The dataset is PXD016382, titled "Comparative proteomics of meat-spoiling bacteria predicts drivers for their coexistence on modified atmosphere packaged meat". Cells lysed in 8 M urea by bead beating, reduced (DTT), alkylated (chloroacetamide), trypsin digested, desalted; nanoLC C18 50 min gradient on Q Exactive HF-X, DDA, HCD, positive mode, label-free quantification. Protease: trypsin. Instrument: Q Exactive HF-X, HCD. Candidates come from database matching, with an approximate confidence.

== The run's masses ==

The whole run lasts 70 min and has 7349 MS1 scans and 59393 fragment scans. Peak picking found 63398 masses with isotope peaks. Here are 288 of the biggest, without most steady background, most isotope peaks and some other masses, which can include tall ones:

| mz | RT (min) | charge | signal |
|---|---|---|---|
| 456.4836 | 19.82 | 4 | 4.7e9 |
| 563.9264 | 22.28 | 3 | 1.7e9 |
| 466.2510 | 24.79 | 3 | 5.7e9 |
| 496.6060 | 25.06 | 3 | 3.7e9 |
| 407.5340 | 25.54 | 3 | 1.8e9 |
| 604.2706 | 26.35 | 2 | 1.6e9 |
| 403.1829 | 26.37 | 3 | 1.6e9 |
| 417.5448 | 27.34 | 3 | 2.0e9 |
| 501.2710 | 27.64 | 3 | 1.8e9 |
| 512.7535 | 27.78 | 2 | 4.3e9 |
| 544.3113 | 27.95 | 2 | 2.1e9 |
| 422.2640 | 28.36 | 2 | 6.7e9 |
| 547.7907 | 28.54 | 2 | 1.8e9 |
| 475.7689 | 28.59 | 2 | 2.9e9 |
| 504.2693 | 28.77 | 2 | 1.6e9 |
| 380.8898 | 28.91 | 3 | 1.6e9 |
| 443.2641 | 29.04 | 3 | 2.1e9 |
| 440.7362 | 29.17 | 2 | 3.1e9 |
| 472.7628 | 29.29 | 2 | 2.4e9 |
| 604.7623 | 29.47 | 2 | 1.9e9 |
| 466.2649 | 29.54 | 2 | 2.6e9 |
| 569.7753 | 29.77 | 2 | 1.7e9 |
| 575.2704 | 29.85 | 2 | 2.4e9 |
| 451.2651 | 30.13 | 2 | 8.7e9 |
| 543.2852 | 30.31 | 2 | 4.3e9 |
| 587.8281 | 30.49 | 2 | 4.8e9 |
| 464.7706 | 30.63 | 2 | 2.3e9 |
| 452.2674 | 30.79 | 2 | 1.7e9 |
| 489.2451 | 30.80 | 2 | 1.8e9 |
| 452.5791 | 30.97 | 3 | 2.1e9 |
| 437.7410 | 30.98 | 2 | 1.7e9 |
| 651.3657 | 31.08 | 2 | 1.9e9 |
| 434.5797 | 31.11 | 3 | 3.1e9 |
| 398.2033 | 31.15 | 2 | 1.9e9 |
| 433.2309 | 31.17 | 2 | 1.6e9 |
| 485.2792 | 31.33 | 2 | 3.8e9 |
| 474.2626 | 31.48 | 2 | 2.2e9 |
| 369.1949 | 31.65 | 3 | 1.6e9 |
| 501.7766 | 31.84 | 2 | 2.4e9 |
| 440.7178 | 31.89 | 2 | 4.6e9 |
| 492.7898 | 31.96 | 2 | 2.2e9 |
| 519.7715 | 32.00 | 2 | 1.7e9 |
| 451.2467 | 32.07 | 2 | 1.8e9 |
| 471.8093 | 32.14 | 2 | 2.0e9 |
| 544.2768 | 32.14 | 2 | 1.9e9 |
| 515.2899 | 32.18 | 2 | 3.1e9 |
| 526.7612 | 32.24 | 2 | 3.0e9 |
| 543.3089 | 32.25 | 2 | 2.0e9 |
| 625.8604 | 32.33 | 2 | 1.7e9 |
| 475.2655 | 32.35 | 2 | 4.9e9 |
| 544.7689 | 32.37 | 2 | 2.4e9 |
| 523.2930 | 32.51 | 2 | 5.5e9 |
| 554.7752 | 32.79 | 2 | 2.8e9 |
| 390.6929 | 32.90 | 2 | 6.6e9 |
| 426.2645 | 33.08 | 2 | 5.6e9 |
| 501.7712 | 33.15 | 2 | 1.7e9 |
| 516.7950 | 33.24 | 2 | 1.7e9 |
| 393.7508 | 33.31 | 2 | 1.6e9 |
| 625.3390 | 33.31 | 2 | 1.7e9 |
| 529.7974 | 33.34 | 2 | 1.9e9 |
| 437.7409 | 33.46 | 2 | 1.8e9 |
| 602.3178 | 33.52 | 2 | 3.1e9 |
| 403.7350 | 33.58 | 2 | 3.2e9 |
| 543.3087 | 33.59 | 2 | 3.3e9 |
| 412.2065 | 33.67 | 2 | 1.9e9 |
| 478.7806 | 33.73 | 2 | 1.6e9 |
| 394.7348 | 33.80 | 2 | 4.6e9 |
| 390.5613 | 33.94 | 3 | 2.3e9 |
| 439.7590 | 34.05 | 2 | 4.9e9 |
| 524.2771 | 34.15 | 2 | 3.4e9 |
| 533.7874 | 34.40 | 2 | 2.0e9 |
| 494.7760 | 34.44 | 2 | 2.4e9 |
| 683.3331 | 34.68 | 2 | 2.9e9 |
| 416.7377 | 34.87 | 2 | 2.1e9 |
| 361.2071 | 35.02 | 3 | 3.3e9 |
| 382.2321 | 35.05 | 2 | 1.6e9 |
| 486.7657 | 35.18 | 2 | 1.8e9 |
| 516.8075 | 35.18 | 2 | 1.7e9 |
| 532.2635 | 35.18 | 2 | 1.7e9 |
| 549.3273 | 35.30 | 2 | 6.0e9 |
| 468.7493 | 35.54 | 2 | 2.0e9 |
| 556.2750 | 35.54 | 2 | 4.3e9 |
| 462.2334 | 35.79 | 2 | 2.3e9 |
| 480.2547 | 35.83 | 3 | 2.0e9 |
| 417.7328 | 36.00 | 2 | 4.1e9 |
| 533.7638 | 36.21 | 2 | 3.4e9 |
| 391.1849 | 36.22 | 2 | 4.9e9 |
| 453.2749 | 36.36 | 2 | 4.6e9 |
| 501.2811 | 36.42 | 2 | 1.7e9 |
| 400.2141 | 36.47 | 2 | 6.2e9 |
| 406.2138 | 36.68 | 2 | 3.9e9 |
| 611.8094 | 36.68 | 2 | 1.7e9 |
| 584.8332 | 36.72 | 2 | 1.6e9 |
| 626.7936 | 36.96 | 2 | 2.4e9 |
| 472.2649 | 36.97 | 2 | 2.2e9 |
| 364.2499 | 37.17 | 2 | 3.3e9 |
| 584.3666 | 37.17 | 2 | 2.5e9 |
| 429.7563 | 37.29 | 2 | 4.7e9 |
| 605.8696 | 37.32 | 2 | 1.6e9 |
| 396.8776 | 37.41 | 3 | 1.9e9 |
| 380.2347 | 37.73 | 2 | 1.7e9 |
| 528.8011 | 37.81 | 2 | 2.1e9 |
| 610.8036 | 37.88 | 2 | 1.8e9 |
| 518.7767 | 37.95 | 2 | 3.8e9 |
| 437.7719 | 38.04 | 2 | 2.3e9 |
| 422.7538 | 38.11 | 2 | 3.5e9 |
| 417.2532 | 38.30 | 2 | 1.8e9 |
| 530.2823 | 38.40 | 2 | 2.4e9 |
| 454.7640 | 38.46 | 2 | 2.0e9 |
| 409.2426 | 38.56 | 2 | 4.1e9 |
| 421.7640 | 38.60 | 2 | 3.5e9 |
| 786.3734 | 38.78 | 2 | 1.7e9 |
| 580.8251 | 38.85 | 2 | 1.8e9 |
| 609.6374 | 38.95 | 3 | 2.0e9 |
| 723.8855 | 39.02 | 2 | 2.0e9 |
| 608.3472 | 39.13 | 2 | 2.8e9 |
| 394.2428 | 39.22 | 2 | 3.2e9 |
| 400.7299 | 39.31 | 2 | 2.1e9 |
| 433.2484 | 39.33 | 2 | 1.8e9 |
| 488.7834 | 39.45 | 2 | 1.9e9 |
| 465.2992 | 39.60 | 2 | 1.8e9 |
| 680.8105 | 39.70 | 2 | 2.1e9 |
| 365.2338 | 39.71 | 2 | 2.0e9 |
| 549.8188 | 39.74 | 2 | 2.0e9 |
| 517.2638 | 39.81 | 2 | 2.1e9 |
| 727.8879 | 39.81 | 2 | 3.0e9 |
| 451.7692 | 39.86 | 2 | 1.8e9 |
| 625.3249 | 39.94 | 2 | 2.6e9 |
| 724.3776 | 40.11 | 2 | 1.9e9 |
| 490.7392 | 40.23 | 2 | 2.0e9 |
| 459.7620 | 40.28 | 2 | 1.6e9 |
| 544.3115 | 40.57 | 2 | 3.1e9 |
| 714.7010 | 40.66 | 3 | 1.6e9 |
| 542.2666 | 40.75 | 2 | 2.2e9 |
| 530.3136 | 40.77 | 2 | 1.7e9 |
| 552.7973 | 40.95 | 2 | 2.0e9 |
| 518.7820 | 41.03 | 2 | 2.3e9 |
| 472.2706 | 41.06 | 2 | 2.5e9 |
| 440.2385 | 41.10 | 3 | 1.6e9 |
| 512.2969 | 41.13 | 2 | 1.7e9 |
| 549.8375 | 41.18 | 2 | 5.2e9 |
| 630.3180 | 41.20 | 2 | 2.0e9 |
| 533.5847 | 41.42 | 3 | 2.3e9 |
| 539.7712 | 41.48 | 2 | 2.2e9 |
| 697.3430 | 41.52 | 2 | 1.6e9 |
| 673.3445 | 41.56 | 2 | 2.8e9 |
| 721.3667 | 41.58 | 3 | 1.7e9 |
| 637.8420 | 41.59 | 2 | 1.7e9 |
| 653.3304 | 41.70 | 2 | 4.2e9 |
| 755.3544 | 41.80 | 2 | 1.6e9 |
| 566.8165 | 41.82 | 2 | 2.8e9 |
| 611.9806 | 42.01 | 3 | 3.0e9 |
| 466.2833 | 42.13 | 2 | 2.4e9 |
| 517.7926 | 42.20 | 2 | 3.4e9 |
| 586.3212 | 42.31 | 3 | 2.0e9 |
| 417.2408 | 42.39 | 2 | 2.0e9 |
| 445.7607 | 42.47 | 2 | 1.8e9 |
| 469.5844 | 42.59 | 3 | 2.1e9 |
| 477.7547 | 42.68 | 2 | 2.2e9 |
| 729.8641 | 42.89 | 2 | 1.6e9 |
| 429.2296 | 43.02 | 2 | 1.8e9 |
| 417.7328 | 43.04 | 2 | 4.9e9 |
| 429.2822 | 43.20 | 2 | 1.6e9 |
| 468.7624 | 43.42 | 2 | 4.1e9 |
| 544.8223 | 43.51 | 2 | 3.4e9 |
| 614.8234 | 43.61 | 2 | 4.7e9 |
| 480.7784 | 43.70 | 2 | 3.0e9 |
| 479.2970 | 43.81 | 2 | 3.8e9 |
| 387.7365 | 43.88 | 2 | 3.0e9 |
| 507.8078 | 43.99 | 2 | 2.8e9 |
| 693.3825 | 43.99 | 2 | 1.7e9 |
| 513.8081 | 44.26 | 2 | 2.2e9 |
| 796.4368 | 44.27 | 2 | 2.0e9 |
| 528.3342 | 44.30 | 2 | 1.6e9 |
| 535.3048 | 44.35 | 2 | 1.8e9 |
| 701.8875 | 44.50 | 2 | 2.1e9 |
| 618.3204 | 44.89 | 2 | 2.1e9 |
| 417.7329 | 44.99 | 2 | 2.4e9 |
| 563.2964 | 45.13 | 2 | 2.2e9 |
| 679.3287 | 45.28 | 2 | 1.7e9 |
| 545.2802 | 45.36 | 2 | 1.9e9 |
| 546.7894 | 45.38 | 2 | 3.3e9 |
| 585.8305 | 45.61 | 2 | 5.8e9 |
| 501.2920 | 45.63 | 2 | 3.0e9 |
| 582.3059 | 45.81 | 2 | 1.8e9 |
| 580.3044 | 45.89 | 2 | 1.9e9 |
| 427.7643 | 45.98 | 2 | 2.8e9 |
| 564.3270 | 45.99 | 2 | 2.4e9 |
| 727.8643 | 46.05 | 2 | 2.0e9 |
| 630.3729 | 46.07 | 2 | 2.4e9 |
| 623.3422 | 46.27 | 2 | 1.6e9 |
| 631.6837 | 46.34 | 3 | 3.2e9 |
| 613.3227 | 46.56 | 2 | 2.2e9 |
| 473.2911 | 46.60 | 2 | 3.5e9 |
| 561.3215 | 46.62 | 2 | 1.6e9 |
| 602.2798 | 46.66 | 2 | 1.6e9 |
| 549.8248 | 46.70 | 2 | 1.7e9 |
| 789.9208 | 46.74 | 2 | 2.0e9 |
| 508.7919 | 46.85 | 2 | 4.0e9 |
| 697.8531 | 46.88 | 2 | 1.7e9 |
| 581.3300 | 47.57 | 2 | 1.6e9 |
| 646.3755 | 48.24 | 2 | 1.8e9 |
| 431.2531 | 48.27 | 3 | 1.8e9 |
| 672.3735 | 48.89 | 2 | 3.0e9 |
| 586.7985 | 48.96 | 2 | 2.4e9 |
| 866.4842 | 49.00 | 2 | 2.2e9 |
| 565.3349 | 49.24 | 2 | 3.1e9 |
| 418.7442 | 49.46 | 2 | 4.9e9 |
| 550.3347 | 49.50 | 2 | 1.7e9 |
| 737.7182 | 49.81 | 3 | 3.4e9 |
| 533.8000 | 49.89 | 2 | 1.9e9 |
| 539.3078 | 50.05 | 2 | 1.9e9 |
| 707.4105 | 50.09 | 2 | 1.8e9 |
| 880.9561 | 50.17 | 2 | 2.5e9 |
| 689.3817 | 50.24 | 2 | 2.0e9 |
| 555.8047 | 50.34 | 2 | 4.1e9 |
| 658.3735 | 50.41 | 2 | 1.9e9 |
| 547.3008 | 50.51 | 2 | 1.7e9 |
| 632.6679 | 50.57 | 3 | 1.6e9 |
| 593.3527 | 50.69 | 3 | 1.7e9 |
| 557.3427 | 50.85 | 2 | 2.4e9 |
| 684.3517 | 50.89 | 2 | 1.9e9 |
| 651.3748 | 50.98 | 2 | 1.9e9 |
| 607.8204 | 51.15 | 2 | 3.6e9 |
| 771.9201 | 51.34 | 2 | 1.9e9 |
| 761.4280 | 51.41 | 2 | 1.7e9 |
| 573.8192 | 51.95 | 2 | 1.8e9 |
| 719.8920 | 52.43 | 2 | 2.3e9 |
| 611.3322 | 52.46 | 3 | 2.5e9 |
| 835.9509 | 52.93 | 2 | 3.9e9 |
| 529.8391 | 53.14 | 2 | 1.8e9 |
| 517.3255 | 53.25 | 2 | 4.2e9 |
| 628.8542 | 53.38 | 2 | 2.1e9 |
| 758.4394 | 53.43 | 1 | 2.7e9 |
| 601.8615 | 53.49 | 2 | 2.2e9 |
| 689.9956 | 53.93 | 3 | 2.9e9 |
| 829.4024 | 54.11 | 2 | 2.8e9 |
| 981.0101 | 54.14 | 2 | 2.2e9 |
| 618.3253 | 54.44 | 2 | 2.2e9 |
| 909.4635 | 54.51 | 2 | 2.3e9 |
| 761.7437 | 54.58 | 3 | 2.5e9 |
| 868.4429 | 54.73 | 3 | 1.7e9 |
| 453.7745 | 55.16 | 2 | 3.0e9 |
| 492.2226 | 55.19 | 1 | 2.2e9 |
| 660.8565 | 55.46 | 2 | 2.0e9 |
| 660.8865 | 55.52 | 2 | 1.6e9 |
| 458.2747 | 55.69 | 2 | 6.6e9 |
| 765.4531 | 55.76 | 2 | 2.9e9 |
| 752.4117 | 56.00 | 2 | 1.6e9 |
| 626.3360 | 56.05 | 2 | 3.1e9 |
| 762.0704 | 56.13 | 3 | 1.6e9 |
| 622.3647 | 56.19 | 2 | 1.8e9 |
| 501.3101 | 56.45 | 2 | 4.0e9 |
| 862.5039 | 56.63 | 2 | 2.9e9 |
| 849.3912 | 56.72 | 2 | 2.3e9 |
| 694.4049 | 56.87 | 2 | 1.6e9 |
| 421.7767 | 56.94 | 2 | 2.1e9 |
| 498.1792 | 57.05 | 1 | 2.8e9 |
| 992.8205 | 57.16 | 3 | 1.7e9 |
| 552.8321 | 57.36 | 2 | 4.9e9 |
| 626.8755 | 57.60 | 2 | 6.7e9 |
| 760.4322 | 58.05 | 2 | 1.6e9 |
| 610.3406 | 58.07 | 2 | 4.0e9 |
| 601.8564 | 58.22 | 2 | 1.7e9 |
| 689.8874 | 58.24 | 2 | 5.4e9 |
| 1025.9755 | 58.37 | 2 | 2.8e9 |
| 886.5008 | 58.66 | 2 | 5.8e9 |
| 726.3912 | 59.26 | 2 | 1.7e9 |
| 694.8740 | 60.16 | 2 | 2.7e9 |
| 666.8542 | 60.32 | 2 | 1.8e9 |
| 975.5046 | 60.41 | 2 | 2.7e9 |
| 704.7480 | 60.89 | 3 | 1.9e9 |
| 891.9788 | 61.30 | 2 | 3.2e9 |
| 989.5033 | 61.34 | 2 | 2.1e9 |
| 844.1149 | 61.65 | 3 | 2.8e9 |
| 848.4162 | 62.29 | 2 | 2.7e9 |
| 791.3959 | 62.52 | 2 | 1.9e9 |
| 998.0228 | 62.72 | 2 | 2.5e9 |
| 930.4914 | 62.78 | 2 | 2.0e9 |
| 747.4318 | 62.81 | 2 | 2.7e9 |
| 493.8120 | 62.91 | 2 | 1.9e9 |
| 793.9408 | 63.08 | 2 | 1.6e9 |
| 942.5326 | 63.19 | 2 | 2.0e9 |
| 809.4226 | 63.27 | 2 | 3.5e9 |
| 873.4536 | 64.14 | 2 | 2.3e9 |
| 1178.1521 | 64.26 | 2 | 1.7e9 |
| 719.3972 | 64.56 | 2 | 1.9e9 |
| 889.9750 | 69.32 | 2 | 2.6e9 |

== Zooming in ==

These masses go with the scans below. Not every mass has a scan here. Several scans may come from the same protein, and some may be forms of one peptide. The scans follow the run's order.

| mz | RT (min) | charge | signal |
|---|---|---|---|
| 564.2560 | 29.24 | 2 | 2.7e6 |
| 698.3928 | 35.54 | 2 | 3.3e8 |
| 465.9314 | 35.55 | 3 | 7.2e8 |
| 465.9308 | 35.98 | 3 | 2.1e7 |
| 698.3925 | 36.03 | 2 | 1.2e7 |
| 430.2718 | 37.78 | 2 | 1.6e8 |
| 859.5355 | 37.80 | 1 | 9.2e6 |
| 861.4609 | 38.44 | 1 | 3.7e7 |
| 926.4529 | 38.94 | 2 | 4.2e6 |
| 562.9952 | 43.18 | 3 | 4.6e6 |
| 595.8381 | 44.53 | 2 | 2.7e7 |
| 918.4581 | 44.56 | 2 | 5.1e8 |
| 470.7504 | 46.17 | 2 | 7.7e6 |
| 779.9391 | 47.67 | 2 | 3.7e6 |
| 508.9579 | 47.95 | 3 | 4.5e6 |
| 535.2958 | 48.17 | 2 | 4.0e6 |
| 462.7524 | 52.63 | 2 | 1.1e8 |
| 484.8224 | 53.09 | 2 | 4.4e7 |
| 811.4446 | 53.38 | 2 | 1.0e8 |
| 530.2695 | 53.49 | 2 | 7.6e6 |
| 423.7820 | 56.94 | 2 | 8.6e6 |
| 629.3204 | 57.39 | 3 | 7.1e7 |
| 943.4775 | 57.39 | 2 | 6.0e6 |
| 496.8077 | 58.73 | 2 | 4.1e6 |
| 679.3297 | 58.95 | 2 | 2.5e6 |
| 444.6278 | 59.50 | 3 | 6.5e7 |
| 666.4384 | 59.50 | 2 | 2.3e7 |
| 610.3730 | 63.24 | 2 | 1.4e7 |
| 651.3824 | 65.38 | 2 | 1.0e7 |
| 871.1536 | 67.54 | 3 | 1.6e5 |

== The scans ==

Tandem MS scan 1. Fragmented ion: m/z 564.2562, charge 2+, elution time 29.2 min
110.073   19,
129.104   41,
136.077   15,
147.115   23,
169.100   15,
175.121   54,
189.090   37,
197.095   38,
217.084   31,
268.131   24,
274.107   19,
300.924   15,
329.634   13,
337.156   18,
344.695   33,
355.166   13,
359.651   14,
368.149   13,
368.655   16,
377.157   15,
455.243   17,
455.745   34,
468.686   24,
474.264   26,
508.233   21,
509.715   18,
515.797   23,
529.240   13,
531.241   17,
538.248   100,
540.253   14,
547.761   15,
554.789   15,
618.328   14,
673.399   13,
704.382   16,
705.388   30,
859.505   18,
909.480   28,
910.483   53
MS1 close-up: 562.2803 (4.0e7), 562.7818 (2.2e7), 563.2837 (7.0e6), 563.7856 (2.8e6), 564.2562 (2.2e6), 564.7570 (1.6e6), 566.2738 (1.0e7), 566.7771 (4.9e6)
Rank 1: no peptide assigned

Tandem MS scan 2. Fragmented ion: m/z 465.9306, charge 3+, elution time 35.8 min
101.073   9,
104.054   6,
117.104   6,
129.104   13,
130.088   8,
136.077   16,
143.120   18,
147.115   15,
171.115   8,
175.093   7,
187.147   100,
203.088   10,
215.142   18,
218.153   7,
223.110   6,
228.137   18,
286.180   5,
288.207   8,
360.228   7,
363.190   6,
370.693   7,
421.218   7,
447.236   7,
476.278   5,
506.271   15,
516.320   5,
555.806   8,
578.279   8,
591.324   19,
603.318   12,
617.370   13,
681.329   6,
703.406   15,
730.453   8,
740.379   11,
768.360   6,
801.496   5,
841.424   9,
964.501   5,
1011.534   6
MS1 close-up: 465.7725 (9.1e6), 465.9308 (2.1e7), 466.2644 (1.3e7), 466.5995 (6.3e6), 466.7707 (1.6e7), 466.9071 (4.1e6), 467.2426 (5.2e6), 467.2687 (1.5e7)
Rank 1: TIAVGLTHGADAAAK
Probability correct: 99%
Fragment annotation: 129.104 y1-H2O, 130.088 y1-NH3, 143.120 AV-CO internal, 147.115 y1, 171.115 AV internal, 187.147 a2, 215.142 b2, 218.153 y2, 228.137 AVG internal, 286.180 b3, 360.228 y4, 370.693 y8 2+, 421.218 y9 2+, 506.271 y11 2+, 555.806 y12 2+, 591.324 y13 2+, 603.318 y7, 740.379 y8, 841.424 y9, 1011.534 y11
Further peaks fit a co-eluting peptide: MAITAAQVK (2+, m/z 466.77): 203.088 b2, 516.320 y5, 617.370 y6, 730.453 y7, 801.496 y8

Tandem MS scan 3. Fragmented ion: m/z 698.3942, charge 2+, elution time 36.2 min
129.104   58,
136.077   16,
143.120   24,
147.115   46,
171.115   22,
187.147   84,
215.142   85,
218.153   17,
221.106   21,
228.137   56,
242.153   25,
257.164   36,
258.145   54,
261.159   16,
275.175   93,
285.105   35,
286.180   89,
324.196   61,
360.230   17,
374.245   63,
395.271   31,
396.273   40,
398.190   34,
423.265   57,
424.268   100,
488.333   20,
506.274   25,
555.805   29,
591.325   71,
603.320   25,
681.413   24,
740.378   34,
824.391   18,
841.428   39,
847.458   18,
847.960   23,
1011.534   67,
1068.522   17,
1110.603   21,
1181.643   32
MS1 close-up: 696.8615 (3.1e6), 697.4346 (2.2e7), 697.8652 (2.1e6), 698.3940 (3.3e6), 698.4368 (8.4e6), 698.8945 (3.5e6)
The same neutral mass as scan 2, in a different charge state and at about the same time. The peaks in common include that scan's y4, y7, y8, y9, y11, y11 2+, y12 2+ and y13 2+.
Rank 1: TIAVGLTHGADAAAK
Probability correct: 99%
Fragment annotation: 129.104 y1-H2O, 143.120 AV-CO internal, 147.115 y1, 171.115 AV internal, 187.147 a2, 215.142 b2, 218.153 y2, 228.137 AVG internal, 286.180 b3, 360.230 y4, 506.274 y11 2+, 555.805 y12 2+, 591.325 y13 2+, 603.320 y7, 740.378 y8, 841.428 y9, 1011.534 y11, 1110.603 y12, 1181.643 y13

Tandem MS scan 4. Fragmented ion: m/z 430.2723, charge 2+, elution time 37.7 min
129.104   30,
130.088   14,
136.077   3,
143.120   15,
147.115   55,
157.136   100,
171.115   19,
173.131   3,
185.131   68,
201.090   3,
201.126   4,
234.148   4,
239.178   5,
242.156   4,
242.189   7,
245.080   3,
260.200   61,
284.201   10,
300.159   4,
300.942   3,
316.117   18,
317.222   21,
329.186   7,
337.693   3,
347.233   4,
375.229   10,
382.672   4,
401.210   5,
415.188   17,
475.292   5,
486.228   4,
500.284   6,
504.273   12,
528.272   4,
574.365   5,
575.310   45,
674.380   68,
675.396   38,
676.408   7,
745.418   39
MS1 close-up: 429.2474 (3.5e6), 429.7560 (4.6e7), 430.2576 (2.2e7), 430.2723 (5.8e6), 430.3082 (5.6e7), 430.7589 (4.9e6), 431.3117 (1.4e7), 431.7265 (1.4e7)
Rank 1: ALTVQISK
Probability correct: 90%
Fragment annotation: 129.104 y1-H2O, 130.088 y1-NH3, 147.115 y1, 157.136 a2, 185.131 b2, 234.148 y2, 329.186 TVQ internal, 347.233 y3, 475.292 y4, 574.365 y5

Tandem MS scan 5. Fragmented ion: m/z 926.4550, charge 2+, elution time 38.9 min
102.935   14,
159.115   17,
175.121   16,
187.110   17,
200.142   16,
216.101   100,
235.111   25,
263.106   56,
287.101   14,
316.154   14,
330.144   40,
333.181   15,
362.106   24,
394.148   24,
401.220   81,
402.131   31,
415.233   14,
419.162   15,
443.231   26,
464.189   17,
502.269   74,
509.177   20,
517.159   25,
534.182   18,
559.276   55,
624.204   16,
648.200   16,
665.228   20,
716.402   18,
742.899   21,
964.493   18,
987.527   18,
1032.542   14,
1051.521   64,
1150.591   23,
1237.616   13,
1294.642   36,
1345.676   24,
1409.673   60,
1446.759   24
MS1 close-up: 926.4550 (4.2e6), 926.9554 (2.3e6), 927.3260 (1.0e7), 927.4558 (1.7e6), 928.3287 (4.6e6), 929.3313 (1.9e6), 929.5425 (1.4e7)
Rank 1: NTNIDGSVSTM[Oxidation]TITPER
Probability correct: 99%
Fragment annotation: 159.115 SV-CO internal, 175.121 y1, 187.110 SV internal, 216.101 b2, 330.144 b3, 401.220 y3, 415.233 a4, 443.231 b4, 502.269 y4, 716.402 y6, 964.493 y8, 987.527 y9-CH4SO, 1051.521 y9, 1150.591 y10, 1237.616 y11, 1294.642 y12, 1345.676 y13-CH4SO, 1409.673 y13

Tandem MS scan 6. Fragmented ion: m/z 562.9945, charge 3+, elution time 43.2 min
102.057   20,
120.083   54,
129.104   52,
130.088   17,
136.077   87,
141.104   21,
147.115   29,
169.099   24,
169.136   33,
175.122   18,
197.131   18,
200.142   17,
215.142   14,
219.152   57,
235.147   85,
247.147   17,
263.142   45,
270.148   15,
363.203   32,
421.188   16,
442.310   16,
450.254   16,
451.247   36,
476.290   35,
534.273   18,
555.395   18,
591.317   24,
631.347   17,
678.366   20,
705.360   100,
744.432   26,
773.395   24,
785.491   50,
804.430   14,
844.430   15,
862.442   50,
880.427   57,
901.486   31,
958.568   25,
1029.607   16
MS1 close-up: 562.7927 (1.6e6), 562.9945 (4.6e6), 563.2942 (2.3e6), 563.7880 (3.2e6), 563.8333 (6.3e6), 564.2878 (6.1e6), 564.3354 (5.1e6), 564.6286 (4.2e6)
Rank 1: KVTIITEPVNDISTR at M+1
Probability correct: 99%
Fragment annotation: 102.057 immonium E, 175.122 y1, 363.203 y3, 442.310 b4, 451.247 y8 2+, 476.290 y4, 555.395 b5, 591.317 y5, 705.360 y6, 785.491 b7, 804.430 y7, 901.486 y8

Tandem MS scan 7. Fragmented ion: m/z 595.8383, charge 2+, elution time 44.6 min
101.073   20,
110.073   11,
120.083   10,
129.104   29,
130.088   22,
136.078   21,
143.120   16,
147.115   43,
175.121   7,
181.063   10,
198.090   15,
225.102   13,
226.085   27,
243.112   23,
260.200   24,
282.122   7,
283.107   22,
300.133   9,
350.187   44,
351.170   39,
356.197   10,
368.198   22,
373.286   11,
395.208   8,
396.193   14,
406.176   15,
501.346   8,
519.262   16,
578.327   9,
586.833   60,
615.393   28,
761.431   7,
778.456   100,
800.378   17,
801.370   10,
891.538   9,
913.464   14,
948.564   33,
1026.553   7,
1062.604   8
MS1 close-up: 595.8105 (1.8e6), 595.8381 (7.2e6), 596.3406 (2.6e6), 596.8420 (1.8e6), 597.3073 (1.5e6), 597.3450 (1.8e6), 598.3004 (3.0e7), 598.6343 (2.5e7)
Rank 1: QNGIYNQLIK
Probability correct: 99%
Fragment annotation: 101.073 a1, 129.104 y1-H2O, 130.088 y1-NH3, 136.078 immonium Y, 147.115 y1, 225.102 b2-H2O, 226.085 b2-NH3, 243.112 b2, 260.200 y2, 282.122 b3-H2O, 283.107 b3-NH3, 300.133 b3, 356.197 NQL internal, 373.286 y3, 395.208 b4-H2O, 396.193 b4-NH3, 406.176 YNQ internal, 501.346 y4, 519.262 IYNQ internal, 586.833 precursor-H2O 2+, 615.393 y5, 761.431 y6-NH3, 778.456 y6, 800.378 b7-H2O, 801.370 b7-NH3, 891.538 y7, 913.464 b8-H2O, 948.564 y8, 1026.553 b9-H2O, 1062.604 y9

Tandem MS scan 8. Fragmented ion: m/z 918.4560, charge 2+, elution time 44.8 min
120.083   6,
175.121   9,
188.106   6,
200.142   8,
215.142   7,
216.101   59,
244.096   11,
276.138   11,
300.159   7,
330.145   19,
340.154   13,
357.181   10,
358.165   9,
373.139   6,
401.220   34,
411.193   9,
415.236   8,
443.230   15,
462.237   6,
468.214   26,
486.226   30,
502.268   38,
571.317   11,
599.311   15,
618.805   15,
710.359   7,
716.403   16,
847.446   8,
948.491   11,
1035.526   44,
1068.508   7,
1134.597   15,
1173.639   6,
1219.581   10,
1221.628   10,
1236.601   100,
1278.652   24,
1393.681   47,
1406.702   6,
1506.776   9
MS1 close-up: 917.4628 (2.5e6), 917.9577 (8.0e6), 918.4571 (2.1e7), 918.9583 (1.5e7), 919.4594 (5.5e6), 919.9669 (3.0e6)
Against scan 5, the neutral mass is about 16.00 Da lighter. The peaks in common include that scan's b2, b3, b4, y1, y3, y4 and y6. Shifted by that mass: scan 5's y8 to 948.491, y9 to 1035.526, y10 to 1134.597, y11 to 1221.628, y12 to 1278.652.
Rank 1: NTNIDGSVSTMTITPER
Probability correct: 99%
Fragment annotation: 175.121 y1, 188.106 a2, 215.142 TI internal, 216.101 b2, 330.145 b3, 401.220 y3, 415.236 a4, 443.230 b4, 502.268 y4, 716.403 y6, 847.446 y7, 948.491 y8, 1035.526 y9, 1134.597 y10, 1221.628 y11, 1278.652 y12, 1393.681 y13, 1506.776 y14
Further peaks fit a co-eluting peptide: ELDAGLPATQETFNSNK (2+, m/z 917.96): 358.165 b3, 462.237 y4, 486.226 b5, 599.311 b6, 710.359 y6, 1068.508 y9, 1236.601 y11, 1406.702 y13

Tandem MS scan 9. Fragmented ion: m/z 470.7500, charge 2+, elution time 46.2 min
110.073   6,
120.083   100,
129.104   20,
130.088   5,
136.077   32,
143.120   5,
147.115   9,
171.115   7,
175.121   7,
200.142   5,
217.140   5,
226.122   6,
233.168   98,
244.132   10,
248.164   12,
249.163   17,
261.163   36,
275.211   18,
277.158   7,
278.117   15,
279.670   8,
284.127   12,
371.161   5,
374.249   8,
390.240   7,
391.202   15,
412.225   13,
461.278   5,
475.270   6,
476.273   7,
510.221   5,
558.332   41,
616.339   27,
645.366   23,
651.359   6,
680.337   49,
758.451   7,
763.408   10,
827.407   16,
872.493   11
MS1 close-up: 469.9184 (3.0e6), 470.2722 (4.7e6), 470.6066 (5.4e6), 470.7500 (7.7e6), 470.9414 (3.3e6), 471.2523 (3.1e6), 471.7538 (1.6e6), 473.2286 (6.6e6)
Rank 1: LFGLM[Oxidation]DTK
Probability correct: 99%
Fragment annotation: 120.083 immonium F, 129.104 y1-H2O, 130.088 y1-NH3, 143.120 GL-CO internal, 147.115 y1, 171.115 GL internal, 233.168 a2, 248.164 y2, 261.163 b2, 616.339 y6-CH4SO, 680.337 y6, 763.408 y7-CH4SO, 827.407 y7

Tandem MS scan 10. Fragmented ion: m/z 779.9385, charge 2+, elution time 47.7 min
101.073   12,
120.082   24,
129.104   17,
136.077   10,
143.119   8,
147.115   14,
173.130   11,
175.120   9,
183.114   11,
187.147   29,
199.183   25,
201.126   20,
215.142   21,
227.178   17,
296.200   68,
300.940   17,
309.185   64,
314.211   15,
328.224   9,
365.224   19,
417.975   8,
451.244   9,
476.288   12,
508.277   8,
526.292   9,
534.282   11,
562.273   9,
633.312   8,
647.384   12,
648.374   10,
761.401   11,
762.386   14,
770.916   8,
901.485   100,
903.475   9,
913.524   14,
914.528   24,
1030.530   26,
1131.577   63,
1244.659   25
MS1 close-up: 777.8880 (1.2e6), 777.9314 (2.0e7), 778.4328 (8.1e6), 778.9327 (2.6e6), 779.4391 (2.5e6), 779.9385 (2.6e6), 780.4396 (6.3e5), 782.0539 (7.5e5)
Rank 1: VTIITEPVNDISTR at M+1
Probability correct: 99%
Fragment annotation: 173.130 a2, 175.120 y1, 183.114 b2-H2O, 187.147 TI-CO internal, 199.183 II-CO internal, 201.126 b2, 215.142 TI internal, 227.178 II internal, 296.200 b3-H2O, 314.211 b3, 328.224 TII internal, 451.244 y8 2+, 476.288 y4, 770.916 precursor-NH3 2+, 901.485 y8, 1030.530 y9, 1131.577 y10, 1244.659 y11

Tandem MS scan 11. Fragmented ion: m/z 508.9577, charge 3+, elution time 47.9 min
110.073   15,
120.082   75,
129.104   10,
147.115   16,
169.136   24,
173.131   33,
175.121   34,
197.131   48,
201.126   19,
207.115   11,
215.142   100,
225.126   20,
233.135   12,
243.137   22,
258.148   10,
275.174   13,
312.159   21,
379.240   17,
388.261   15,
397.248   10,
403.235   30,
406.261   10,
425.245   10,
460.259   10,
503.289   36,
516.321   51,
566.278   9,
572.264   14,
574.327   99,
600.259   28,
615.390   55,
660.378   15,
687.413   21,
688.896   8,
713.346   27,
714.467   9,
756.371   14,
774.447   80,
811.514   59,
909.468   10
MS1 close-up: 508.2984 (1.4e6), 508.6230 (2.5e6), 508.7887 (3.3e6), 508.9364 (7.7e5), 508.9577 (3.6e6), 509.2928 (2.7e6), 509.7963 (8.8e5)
Rank 1: FSNNHIPVVLIDR at M+1
Probability correct: 99%
Fragment annotation: 110.073 immonium H, 120.082 immonium F, 175.121 y1, 207.115 a2, 403.235 y3, 406.261 y7 2+, 516.321 y4, 572.264 a5, 600.259 b5, 615.390 y5, 688.896 y12 2+, 713.346 b6, 714.467 y6, 811.514 y7, 909.468 b8

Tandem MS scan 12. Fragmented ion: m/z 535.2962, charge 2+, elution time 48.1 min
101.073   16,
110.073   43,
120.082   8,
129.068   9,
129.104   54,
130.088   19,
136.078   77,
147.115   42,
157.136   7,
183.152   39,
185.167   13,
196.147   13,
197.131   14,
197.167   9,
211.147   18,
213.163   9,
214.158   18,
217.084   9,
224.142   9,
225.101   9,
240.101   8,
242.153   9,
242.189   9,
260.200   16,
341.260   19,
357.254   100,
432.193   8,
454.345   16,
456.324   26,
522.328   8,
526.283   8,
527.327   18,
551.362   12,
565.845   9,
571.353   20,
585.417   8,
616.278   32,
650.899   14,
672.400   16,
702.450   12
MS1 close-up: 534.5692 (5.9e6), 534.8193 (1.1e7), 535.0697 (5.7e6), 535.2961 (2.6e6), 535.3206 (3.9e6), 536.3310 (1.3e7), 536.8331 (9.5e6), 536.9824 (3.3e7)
Rank 1: QIVIPSHFE
Probability correct: 95%
Fragment annotation: 101.073 a1, 110.073 immonium H, 120.082 immonium F, 214.158 a2, 224.142 b2-H2O, 242.153 b2, 432.193 y3, 526.283 precursor-H2O 2+, 551.362 b5, 616.278 y5

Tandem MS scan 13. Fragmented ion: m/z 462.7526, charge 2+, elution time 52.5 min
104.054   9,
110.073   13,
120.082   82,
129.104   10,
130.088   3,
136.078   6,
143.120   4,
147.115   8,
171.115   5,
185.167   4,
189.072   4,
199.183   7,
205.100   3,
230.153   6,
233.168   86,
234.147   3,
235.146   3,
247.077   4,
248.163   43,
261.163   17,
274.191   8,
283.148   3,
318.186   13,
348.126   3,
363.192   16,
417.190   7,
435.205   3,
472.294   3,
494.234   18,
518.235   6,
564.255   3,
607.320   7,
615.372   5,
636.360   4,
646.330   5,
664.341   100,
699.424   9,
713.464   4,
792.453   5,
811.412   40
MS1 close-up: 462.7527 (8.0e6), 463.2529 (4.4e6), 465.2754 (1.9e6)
Relative to scan 9, the neutral mass is about 15.99 Da lighter. The peaks in common include that scan's b2, y1 and y2. Shifted by that mass: scan 9's y6 to 664.341, y7 to 811.412.
Rank 1: LFGLMDTK
Probability correct: 99%
Fragment annotation: 104.054 immonium M, 120.082 immonium F, 129.104 y1-H2O, 130.088 y1-NH3, 143.120 GL-CO internal, 147.115 y1, 171.115 GL internal, 205.100 FG internal, 230.153 y2-H2O, 233.168 a2, 247.077 MD internal, 248.163 y2, 261.163 b2, 318.186 b3, 348.126 MDT internal, 363.192 y3, 494.234 y4, 607.320 y5, 646.330 y6-H2O, 664.341 y6, 811.412 y7

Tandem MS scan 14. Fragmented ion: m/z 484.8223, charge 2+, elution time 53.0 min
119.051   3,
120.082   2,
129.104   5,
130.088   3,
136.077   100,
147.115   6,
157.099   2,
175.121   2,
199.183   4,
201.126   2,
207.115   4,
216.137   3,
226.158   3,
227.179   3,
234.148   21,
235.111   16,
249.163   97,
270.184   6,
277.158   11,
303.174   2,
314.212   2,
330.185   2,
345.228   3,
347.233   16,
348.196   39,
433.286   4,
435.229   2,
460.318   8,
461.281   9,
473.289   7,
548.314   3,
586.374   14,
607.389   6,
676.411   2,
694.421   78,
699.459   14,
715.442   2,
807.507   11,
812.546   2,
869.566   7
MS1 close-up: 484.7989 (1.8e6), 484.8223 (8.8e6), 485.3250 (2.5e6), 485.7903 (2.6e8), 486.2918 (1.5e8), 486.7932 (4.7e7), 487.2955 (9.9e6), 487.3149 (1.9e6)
Rank 1: VGILLQGLR
Probability correct: 90%
Fragment annotation: 129.104 a2, 157.099 b2, 175.121 y1, 270.184 b3, 345.228 y3, 473.289 y4, 586.374 y5, 607.389 b6-NH3, 699.459 y6, 812.546 y7, 869.566 y8

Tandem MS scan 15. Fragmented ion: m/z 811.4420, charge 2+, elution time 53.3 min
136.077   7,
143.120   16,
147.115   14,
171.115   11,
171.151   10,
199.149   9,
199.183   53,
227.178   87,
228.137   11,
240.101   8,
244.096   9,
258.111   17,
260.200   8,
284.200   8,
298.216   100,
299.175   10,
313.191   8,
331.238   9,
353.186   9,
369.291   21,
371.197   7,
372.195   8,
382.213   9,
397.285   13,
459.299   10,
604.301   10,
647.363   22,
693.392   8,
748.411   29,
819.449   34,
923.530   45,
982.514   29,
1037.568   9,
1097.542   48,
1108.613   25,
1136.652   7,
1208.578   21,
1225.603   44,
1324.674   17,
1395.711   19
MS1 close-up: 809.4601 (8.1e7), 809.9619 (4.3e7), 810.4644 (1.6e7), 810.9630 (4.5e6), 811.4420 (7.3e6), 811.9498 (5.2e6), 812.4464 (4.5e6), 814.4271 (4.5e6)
Rank 1: LLAVQDYATGMQALK
Probability correct: 99%
Fragment annotation: 136.077 immonium Y, 143.120 AV-CO internal, 147.115 y1, 171.115 AV internal, 199.183 a2, 227.178 b2, 228.137 VQ internal, 244.096 QD internal, 260.200 y2, 284.200 LAV internal, 298.216 b3, 299.175 AVQ internal, 313.191 QAL internal, 331.238 y3, 369.291 a4, 397.285 b4, 459.299 y4, 604.301 y11-H2O 2+, 647.363 y6, 748.411 y7, 819.449 y8, 982.514 y9, 1097.542 y10, 1208.578 y11-NH3, 1225.603 y11, 1324.674 y12, 1395.711 y13

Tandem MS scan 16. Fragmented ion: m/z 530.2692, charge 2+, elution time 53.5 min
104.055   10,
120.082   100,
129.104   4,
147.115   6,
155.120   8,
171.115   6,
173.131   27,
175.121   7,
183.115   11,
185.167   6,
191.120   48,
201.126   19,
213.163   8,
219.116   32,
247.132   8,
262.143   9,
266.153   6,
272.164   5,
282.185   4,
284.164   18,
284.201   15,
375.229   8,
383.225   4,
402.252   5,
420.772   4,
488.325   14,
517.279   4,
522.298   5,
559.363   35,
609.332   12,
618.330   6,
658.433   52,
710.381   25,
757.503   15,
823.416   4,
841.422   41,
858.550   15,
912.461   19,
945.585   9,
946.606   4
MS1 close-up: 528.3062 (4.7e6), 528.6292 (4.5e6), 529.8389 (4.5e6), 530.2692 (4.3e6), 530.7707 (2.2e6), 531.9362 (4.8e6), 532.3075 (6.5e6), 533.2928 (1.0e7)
Rank 1: FAMTSFLDK
Probability correct: 99%
Fragment annotation: 104.055 immonium M, 120.082 immonium F, 129.104 y1-H2O, 147.115 y1, 191.120 a2, 219.116 b2, 262.143 y2, 375.229 y3, 522.298 y4, 609.332 y5, 710.381 y6, 823.416 y7-H2O, 841.422 y7, 912.461 y8
Further peaks fit a co-eluting peptide: LSTVVASILR (2+, m/z 529.84): 175.121 y1, 201.126 b2, 488.325 y4, 559.363 y5, 658.433 y6, 757.503 y7, 858.550 y8, 945.585 y9

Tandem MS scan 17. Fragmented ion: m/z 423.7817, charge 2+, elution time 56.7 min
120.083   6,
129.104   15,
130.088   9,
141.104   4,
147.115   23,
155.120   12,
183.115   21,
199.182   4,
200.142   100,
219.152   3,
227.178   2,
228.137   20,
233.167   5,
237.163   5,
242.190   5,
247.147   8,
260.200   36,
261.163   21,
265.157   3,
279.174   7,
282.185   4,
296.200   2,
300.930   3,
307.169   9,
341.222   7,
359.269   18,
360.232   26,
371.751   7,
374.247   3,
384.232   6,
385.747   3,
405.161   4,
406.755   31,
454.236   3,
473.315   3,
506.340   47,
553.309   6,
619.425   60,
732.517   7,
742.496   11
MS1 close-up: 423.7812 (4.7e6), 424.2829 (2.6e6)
Rank 1: NLLFVLK
Probability correct: 99%
Fragment annotation: 120.083 immonium F, 129.104 y1-H2O, 130.088 y1-NH3, 147.115 y1, 199.182 LL-CO internal, 200.142 a2, 219.152 FV-CO internal, 227.178 LL internal, 228.137 b2, 233.167 LF-CO internal, 242.190 y2-H2O, 247.147 FV internal, 260.200 y2, 261.163 LF internal, 341.222 b3, 359.269 y3, 360.232 LFV internal, 374.247 LLF internal, 473.315 LLFV internal, 506.340 y4, 619.425 y5, 732.517 y6

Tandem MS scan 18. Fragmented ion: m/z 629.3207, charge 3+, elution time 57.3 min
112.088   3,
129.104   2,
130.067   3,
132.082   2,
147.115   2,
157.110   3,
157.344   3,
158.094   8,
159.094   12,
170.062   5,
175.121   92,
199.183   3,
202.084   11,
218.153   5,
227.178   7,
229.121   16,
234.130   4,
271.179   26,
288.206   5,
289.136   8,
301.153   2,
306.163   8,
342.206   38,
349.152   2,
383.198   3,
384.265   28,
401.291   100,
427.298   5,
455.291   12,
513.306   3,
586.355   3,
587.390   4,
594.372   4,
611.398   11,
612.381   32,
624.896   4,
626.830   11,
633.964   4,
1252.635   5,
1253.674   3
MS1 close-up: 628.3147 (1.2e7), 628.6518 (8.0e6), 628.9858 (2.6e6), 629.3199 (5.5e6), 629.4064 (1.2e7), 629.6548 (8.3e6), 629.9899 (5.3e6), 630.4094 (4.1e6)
Rank 1: WFSNVPGLDWHSLEAK
Probability correct: 60%
Fragment annotation: 129.104 y1-H2O, 147.115 y1, 159.094 immonium W, 218.153 y2, 306.163 a2, 626.830 y11 2+, 1252.635 y11

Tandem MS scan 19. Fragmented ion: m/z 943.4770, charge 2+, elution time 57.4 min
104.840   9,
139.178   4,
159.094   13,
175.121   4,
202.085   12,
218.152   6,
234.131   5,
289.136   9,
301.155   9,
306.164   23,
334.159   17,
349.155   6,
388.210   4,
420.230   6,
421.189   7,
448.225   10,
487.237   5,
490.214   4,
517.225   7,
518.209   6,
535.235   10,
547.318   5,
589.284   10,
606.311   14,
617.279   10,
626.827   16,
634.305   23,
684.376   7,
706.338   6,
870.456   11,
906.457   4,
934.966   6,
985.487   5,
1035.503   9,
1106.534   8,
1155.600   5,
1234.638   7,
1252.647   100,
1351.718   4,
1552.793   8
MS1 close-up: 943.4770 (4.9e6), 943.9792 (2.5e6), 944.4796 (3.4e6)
Rank 1: WFSNVPGLDWHSLEAK
Probability correct: 99%
Fragment annotation: 159.094 immonium W, 202.085 SN internal, 218.152 y2, 301.155 SNV internal, 306.164 a2, 334.159 b2, 349.155 FSN internal, 421.189 b3, 448.225 FSNV internal, 517.225 b4-H2O, 518.209 b4-NH3, 535.235 b4, 547.318 y5, 606.311 a5, 617.279 b5-NH3, 626.827 y11 2+, 634.305 b5, 684.376 y6, 706.338 PGLDWH internal, 870.456 y7, 934.966 precursor-NH3 2+, 985.487 y8, 1155.600 y10, 1234.638 y11-H2O, 1252.647 y11, 1351.718 y12, 1552.793 y14

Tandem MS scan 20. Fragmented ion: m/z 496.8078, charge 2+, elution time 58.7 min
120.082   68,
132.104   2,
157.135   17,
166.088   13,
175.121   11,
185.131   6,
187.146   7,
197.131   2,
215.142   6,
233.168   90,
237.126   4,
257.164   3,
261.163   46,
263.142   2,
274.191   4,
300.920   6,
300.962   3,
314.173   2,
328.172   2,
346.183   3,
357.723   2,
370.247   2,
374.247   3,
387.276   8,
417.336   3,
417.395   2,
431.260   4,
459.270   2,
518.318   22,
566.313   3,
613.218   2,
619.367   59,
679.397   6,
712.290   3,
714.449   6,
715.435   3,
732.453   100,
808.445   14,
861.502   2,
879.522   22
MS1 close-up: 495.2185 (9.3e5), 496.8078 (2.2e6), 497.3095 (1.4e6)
Rank 1: LFLTMIVR
Probability correct: 99%
Fragment annotation: 120.082 immonium F, 175.121 y1, 187.146 LT-CO internal, 197.131 LT-H2O internal, 215.142 LT internal, 233.168 a2, 257.164 y2-NH3, 261.163 b2, 274.191 y2, 328.172 LTM-H2O internal, 346.183 LTM internal, 357.723 y6-H2O 2+, 370.247 y3-NH3, 374.247 b3, 387.276 y3, 431.260 y7-H2O 2+, 459.270 LTMI internal, 518.318 y4, 619.367 y5, 732.453 y6, 879.522 y7

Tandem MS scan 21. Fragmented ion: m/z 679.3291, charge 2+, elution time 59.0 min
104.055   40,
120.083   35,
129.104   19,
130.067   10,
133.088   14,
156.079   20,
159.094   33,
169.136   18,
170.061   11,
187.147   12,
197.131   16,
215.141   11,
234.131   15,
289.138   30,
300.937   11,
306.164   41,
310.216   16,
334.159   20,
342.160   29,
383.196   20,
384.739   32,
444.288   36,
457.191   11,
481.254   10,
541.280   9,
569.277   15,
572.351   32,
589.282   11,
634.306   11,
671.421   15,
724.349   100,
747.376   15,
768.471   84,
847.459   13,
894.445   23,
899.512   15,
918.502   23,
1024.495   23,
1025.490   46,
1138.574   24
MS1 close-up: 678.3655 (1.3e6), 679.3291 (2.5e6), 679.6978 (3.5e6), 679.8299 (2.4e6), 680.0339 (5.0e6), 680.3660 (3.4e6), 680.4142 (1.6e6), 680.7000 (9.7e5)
Relative to scan 19, the neutral mass is about 528.30 Da lighter. Shared peaks include scan 19's b2 and b5. Shifted by that mass: that scan's y6 to 156.079 (y1 here), y7 to 342.160 (y2 here), y8 to 457.191 (y3 here), y11 to 724.349 (y6 here), y14 to 1024.495 (y9 here).
Rank 1: WFSNVPGLDWH
Probability correct: 99%
Fragment annotation: 120.083 immonium F, 156.079 y1, 159.094 immonium W, 306.164 a2, 334.159 b2, 342.160 y2, 383.196 PGLD internal, 457.191 y3, 569.277 PGLDW internal, 634.306 b5, 724.349 y6, 1024.495 y9

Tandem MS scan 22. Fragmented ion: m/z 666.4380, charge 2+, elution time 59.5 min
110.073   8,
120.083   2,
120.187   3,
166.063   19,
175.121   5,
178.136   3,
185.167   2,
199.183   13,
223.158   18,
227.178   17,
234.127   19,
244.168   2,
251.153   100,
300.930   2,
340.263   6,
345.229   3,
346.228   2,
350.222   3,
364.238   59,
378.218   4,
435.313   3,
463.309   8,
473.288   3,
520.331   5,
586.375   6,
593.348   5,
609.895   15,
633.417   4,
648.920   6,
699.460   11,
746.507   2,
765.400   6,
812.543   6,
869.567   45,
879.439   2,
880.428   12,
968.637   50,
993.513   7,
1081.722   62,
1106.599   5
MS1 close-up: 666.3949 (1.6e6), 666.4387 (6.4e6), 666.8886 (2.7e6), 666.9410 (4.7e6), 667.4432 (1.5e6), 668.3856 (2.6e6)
Compared with scan 14, the neutral mass is about 363.23 Da heavier. The peaks in common include that scan's y1, y3, y4, y5, y6, y7 and y8. Shifted by that mass: that scan's b2 to 520.331 (b5 here), b3 to 633.417 (b6 here).
Rank 1: LHLVGILLQGLR
Probability correct: 99%
Fragment annotation: 110.073 immonium H, 175.121 y1, 199.183 IL-CO internal, 223.158 a2, 227.178 IL internal, 251.153 b2, 340.263 ILL internal, 345.229 y3, 346.228 b3-H2O, 350.222 HLV internal, 364.238 b3, 435.313 a4, 463.309 b4, 473.288 y4, 520.331 b5, 586.375 y5, 609.895 y11 2+, 633.417 b6, 699.460 y6, 746.507 b7, 812.543 y7, 869.567 y8, 968.637 y9, 1081.722 y10

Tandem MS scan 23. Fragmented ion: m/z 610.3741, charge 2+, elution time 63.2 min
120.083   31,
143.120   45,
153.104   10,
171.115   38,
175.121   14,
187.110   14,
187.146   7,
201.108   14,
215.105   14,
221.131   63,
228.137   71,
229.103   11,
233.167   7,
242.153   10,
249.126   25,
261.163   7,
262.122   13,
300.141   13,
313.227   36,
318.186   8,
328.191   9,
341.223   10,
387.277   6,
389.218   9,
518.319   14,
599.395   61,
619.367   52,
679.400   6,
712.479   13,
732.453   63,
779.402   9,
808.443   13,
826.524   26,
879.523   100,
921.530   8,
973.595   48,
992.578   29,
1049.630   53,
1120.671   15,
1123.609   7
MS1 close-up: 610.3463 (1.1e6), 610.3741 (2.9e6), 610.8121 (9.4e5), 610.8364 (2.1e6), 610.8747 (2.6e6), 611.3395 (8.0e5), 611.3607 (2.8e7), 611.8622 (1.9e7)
Against scan 20, the neutral mass is about 227.13 Da heavier. Recurring here: that scan's y1, y3, y4, y5, y6 and y7.
Rank 1: VAGLFLTMIVR
Probability correct: 99%
Fragment annotation: 120.083 immonium F, 143.120 a2, 153.104 b2-H2O, 171.115 b2, 175.121 y1, 228.137 b3, 233.167 LF-CO internal, 242.153 AGL internal, 261.163 LF internal, 313.227 a4, 318.186 GLF internal, 341.223 b4, 387.277 y3, 518.319 y4, 619.367 y5, 732.453 y6, 879.523 y7, 1049.630 y9, 1120.671 y10

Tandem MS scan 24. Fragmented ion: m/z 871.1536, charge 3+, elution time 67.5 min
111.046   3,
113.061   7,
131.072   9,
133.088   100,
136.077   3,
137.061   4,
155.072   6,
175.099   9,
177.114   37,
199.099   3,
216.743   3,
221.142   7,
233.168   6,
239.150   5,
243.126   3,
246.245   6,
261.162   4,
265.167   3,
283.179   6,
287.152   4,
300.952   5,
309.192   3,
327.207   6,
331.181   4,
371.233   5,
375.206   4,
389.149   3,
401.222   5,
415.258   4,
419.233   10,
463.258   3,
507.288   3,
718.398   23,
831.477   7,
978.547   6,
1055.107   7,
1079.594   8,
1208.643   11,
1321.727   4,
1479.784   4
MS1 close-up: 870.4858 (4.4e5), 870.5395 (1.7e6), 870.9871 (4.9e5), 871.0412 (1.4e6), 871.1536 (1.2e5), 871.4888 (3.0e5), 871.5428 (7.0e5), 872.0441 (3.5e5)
Rank 1: no reliable match

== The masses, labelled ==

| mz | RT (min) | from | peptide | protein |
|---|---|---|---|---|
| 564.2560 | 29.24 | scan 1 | unknown | - |
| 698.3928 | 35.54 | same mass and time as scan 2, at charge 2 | TIAVGLTHGADAAAK | PTS system, mannose-specific IIC component (A0ABM9V6Q2) |
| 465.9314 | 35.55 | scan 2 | TIAVGLTHGADAAAK | PTS system, mannose-specific IIC component (A0ABM9V6Q2) |
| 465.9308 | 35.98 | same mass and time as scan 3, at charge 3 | TIAVGLTHGADAAAK | PTS system, mannose-specific IIC component (A0ABM9V6Q2) |
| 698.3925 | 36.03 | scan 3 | TIAVGLTHGADAAAK | PTS system, mannose-specific IIC component (A0ABM9V6Q2) |
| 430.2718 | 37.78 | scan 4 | ALTVQISK | Glutamine ABC transporter, periplasmic glutamine-binding protein (TC 3.A.1.3.2) (A0A9Q3XSZ7) |
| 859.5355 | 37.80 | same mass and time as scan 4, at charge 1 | ALTVQISK | Glutamine ABC transporter, periplasmic glutamine-binding protein (TC 3.A.1.3.2) (A0A9Q3XSZ7) |
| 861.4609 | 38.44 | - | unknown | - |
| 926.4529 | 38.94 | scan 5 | NTNIDGSVSTM[Oxidation]TITPER | Glutamine ABC transporter, periplasmic glutamine-binding protein (TC 3.A.1.3.2) (A0A9Q3XSZ7) |
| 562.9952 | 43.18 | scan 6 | KVTIITEPVNDISTR at M+1 | Transcriptional regulator (A0ABM9V9R5) |
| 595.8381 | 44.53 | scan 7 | QNGIYNQLIK | Glutamine ABC transporter, periplasmic glutamine-binding protein (TC 3.A.1.3.2) (A0A9Q3XSZ7) |
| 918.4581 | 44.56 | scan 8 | NTNIDGSVSTMTITPER | Glutamine ABC transporter, periplasmic glutamine-binding protein (TC 3.A.1.3.2) (A0A9Q3XSZ7) |
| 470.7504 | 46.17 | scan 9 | LFGLM[Oxidation]DTK | Glutamine ABC transporter, periplasmic glutamine-binding protein (TC 3.A.1.3.2) (A0A9Q3XSZ7) |
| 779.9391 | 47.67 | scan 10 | VTIITEPVNDISTR at M+1 | Transcriptional regulator (A0ABM9V9R5) |
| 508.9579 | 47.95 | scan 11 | FSNNHIPVVLIDR at M+1 | Transcriptional regulator (A0ABM9V9R5) |
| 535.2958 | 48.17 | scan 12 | QIVIPSHFE | Transcriptional regulator (A0ABM9V9R5) |
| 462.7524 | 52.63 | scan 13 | LFGLMDTK | Glutamine ABC transporter, periplasmic glutamine-binding protein (TC 3.A.1.3.2) (A0A9Q3XSZ7) |
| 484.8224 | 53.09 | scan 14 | VGILLQGLR | PTS system, mannose-specific IIC component (A0ABM9V6Q2) |
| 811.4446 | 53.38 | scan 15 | LLAVQDYATGMQALK | Glutamine ABC transporter, periplasmic glutamine-binding protein (TC 3.A.1.3.2) (A0A9Q3XSZ7) |
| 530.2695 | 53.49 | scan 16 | FAMTSFLDK | Transcriptional regulator (A0ABM9V9R5) |
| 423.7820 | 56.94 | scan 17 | NLLFVLK | Transcriptional regulator (A0ABM9V9R5) |
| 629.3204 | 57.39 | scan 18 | WFSNVPGLDWHSLEAK (uncertain) | Glutamine ABC transporter, periplasmic glutamine-binding protein (TC 3.A.1.3.2) (A0A9Q3XSZ7), if the peptide is right |
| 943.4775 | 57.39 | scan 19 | WFSNVPGLDWHSLEAK | Glutamine ABC transporter, periplasmic glutamine-binding protein (TC 3.A.1.3.2) (A0A9Q3XSZ7) |
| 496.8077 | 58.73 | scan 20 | LFLTMIVR | PTS system, mannose-specific IIC component (A0ABM9V6Q2) |
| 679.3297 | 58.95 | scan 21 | WFSNVPGLDWH | Glutamine ABC transporter, periplasmic glutamine-binding protein (TC 3.A.1.3.2) (A0A9Q3XSZ7) |
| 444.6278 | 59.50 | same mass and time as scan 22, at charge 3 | LHLVGILLQGLR | PTS system, mannose-specific IIC component (A0ABM9V6Q2) |
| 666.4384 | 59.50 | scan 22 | LHLVGILLQGLR | PTS system, mannose-specific IIC component (A0ABM9V6Q2) |
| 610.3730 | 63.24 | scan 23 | VAGLFLTMIVR | PTS system, mannose-specific IIC component (A0ABM9V6Q2) |
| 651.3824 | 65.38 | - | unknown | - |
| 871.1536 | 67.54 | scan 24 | unknown | - |

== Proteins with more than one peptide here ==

- Scans 2, 3, 14, 20, 22 and 23: 5 peptides of PTS system, mannose-specific IIC component (C122C_1462, A0ABM9V6Q2). These scans cover residues 106-131 and 141-152 of its 269 residues.
- Scans 4, 5, 7, 8, 9, 13, 15, 19 and 21: 7 peptides of Glutamine ABC transporter, periplasmic glutamine-binding protein (TC 3.A.1.3.2) (C122C_1642, A0A9Q3XSZ7). These scans cover residues 61-68, 82-89, 113-129, 188-202, 262-271 and 273-288 of its 288 residues. Scan 18 may belong here too.
- Scans 6, 10, 11, 12, 16 and 17: 6 peptides of Transcriptional regulator (C122C_1786, A0ABM9V9R5). These scans cover residues 140-152, 172-180, 184-198, 238-244 and 315-323 of its 323 residues.